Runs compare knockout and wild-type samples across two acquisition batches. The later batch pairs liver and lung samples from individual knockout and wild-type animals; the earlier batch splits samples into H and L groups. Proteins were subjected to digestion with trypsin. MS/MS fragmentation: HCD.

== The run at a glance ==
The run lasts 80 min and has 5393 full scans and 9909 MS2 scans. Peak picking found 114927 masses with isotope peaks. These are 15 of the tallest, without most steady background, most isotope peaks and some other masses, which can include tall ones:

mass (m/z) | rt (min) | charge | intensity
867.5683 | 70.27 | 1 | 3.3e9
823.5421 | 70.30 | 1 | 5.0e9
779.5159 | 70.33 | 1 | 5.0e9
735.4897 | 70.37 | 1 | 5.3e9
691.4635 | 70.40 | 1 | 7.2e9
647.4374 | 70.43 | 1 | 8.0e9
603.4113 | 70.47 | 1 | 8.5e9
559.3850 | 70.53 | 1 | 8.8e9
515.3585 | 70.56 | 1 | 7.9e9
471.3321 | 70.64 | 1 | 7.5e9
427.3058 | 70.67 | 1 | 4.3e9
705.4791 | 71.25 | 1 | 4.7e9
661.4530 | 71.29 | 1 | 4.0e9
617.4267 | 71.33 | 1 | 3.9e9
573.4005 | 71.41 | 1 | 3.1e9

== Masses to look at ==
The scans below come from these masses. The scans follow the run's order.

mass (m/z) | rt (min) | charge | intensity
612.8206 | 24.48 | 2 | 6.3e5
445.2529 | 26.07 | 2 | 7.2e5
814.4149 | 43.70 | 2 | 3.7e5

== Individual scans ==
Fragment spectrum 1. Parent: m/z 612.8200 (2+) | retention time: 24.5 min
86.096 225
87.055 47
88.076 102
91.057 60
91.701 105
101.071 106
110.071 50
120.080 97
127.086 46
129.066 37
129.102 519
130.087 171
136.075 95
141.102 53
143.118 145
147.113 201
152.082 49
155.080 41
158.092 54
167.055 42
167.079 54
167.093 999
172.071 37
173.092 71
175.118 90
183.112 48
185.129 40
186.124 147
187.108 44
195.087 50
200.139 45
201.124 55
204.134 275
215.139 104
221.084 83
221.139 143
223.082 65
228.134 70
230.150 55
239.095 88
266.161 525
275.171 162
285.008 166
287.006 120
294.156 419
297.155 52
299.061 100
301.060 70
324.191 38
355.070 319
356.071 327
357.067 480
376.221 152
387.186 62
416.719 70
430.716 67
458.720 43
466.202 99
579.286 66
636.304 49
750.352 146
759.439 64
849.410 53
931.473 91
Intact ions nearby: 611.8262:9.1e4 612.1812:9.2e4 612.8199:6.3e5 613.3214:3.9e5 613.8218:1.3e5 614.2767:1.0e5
Ions assigned: a1 (167.093) | a2 (266.161) | y1-H2O (129.102) | b2 (294.156) | y2 (204.134) | imm(L/I) (86.096) | y1 (147.113) | y1-NH3 (130.087) | y3 (275.171) | y4 (376.221) | y2-H2O (186.124) | b7 (750.352) | internal AG-CO (101.071) | b4 (466.202) | y10 (931.473) | internal TA (173.092) | b5 (579.286) | y8 (759.439) | internal VT (201.124) | b8 (849.410) | imm(H) (110.071) | b1 (195.087) | b6 (636.304) | internal VT-H2O (183.112) | imm(N) (87.055) | y2-NH3 (187.108) | internal TA-H2O (155.080) | internal GN (172.071) | internal AG (129.066)
Candidates, best first:
- (cam)-HVGDLGNVTAGK 65%
- H(cam)VGDLGNVTAGK 20%
The fragments leave the site open.

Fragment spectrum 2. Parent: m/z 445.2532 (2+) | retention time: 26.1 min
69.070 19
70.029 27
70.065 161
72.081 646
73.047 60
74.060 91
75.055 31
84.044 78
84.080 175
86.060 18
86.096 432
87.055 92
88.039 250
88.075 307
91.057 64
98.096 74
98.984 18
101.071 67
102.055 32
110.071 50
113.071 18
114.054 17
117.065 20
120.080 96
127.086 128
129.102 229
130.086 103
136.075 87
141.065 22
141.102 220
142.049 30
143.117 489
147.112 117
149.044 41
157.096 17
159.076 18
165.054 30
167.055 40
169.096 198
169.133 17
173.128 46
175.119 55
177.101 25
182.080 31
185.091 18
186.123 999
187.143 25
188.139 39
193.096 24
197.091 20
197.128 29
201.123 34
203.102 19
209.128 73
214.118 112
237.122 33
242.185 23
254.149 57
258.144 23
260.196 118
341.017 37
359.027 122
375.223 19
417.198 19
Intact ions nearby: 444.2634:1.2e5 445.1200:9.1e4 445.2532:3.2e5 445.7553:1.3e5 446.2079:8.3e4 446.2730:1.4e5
Ions assigned: no assignments
Candidates, best first: not identified

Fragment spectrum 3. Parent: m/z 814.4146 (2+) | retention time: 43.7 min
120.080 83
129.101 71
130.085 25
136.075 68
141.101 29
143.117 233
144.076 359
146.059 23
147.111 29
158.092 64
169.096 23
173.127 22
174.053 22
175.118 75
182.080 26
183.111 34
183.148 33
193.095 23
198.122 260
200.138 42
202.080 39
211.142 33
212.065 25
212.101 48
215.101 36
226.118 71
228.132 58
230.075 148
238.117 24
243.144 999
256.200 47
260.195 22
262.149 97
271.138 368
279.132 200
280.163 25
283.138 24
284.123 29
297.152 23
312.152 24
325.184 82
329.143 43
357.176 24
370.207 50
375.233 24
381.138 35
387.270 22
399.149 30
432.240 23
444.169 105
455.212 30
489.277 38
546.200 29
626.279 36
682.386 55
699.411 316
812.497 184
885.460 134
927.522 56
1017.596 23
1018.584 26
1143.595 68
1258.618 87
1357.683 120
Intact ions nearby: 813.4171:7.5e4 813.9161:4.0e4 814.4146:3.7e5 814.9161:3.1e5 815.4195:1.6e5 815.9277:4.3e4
Ions assigned: b2 (230.075) | y8 (885.460) | b4 (444.169) | y1-H2O (129.101) | b3 (329.143) | a2 (202.080) | y1 (147.111) | b2-H2O (212.065) | y1-NH3 (130.085) | y4 (432.240) | y2 (260.195)
Candidates, best first:
- (cam)-GDVDVSIPNIEGDLK 40%
- something else 60%

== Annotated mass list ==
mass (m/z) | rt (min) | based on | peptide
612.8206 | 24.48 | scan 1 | (cam)-HVGDLGNVTAGK (site uncertain)
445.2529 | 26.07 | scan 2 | unassigned
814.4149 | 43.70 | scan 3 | (cam)-GDVDVSIPNIEGDLK (only a guess)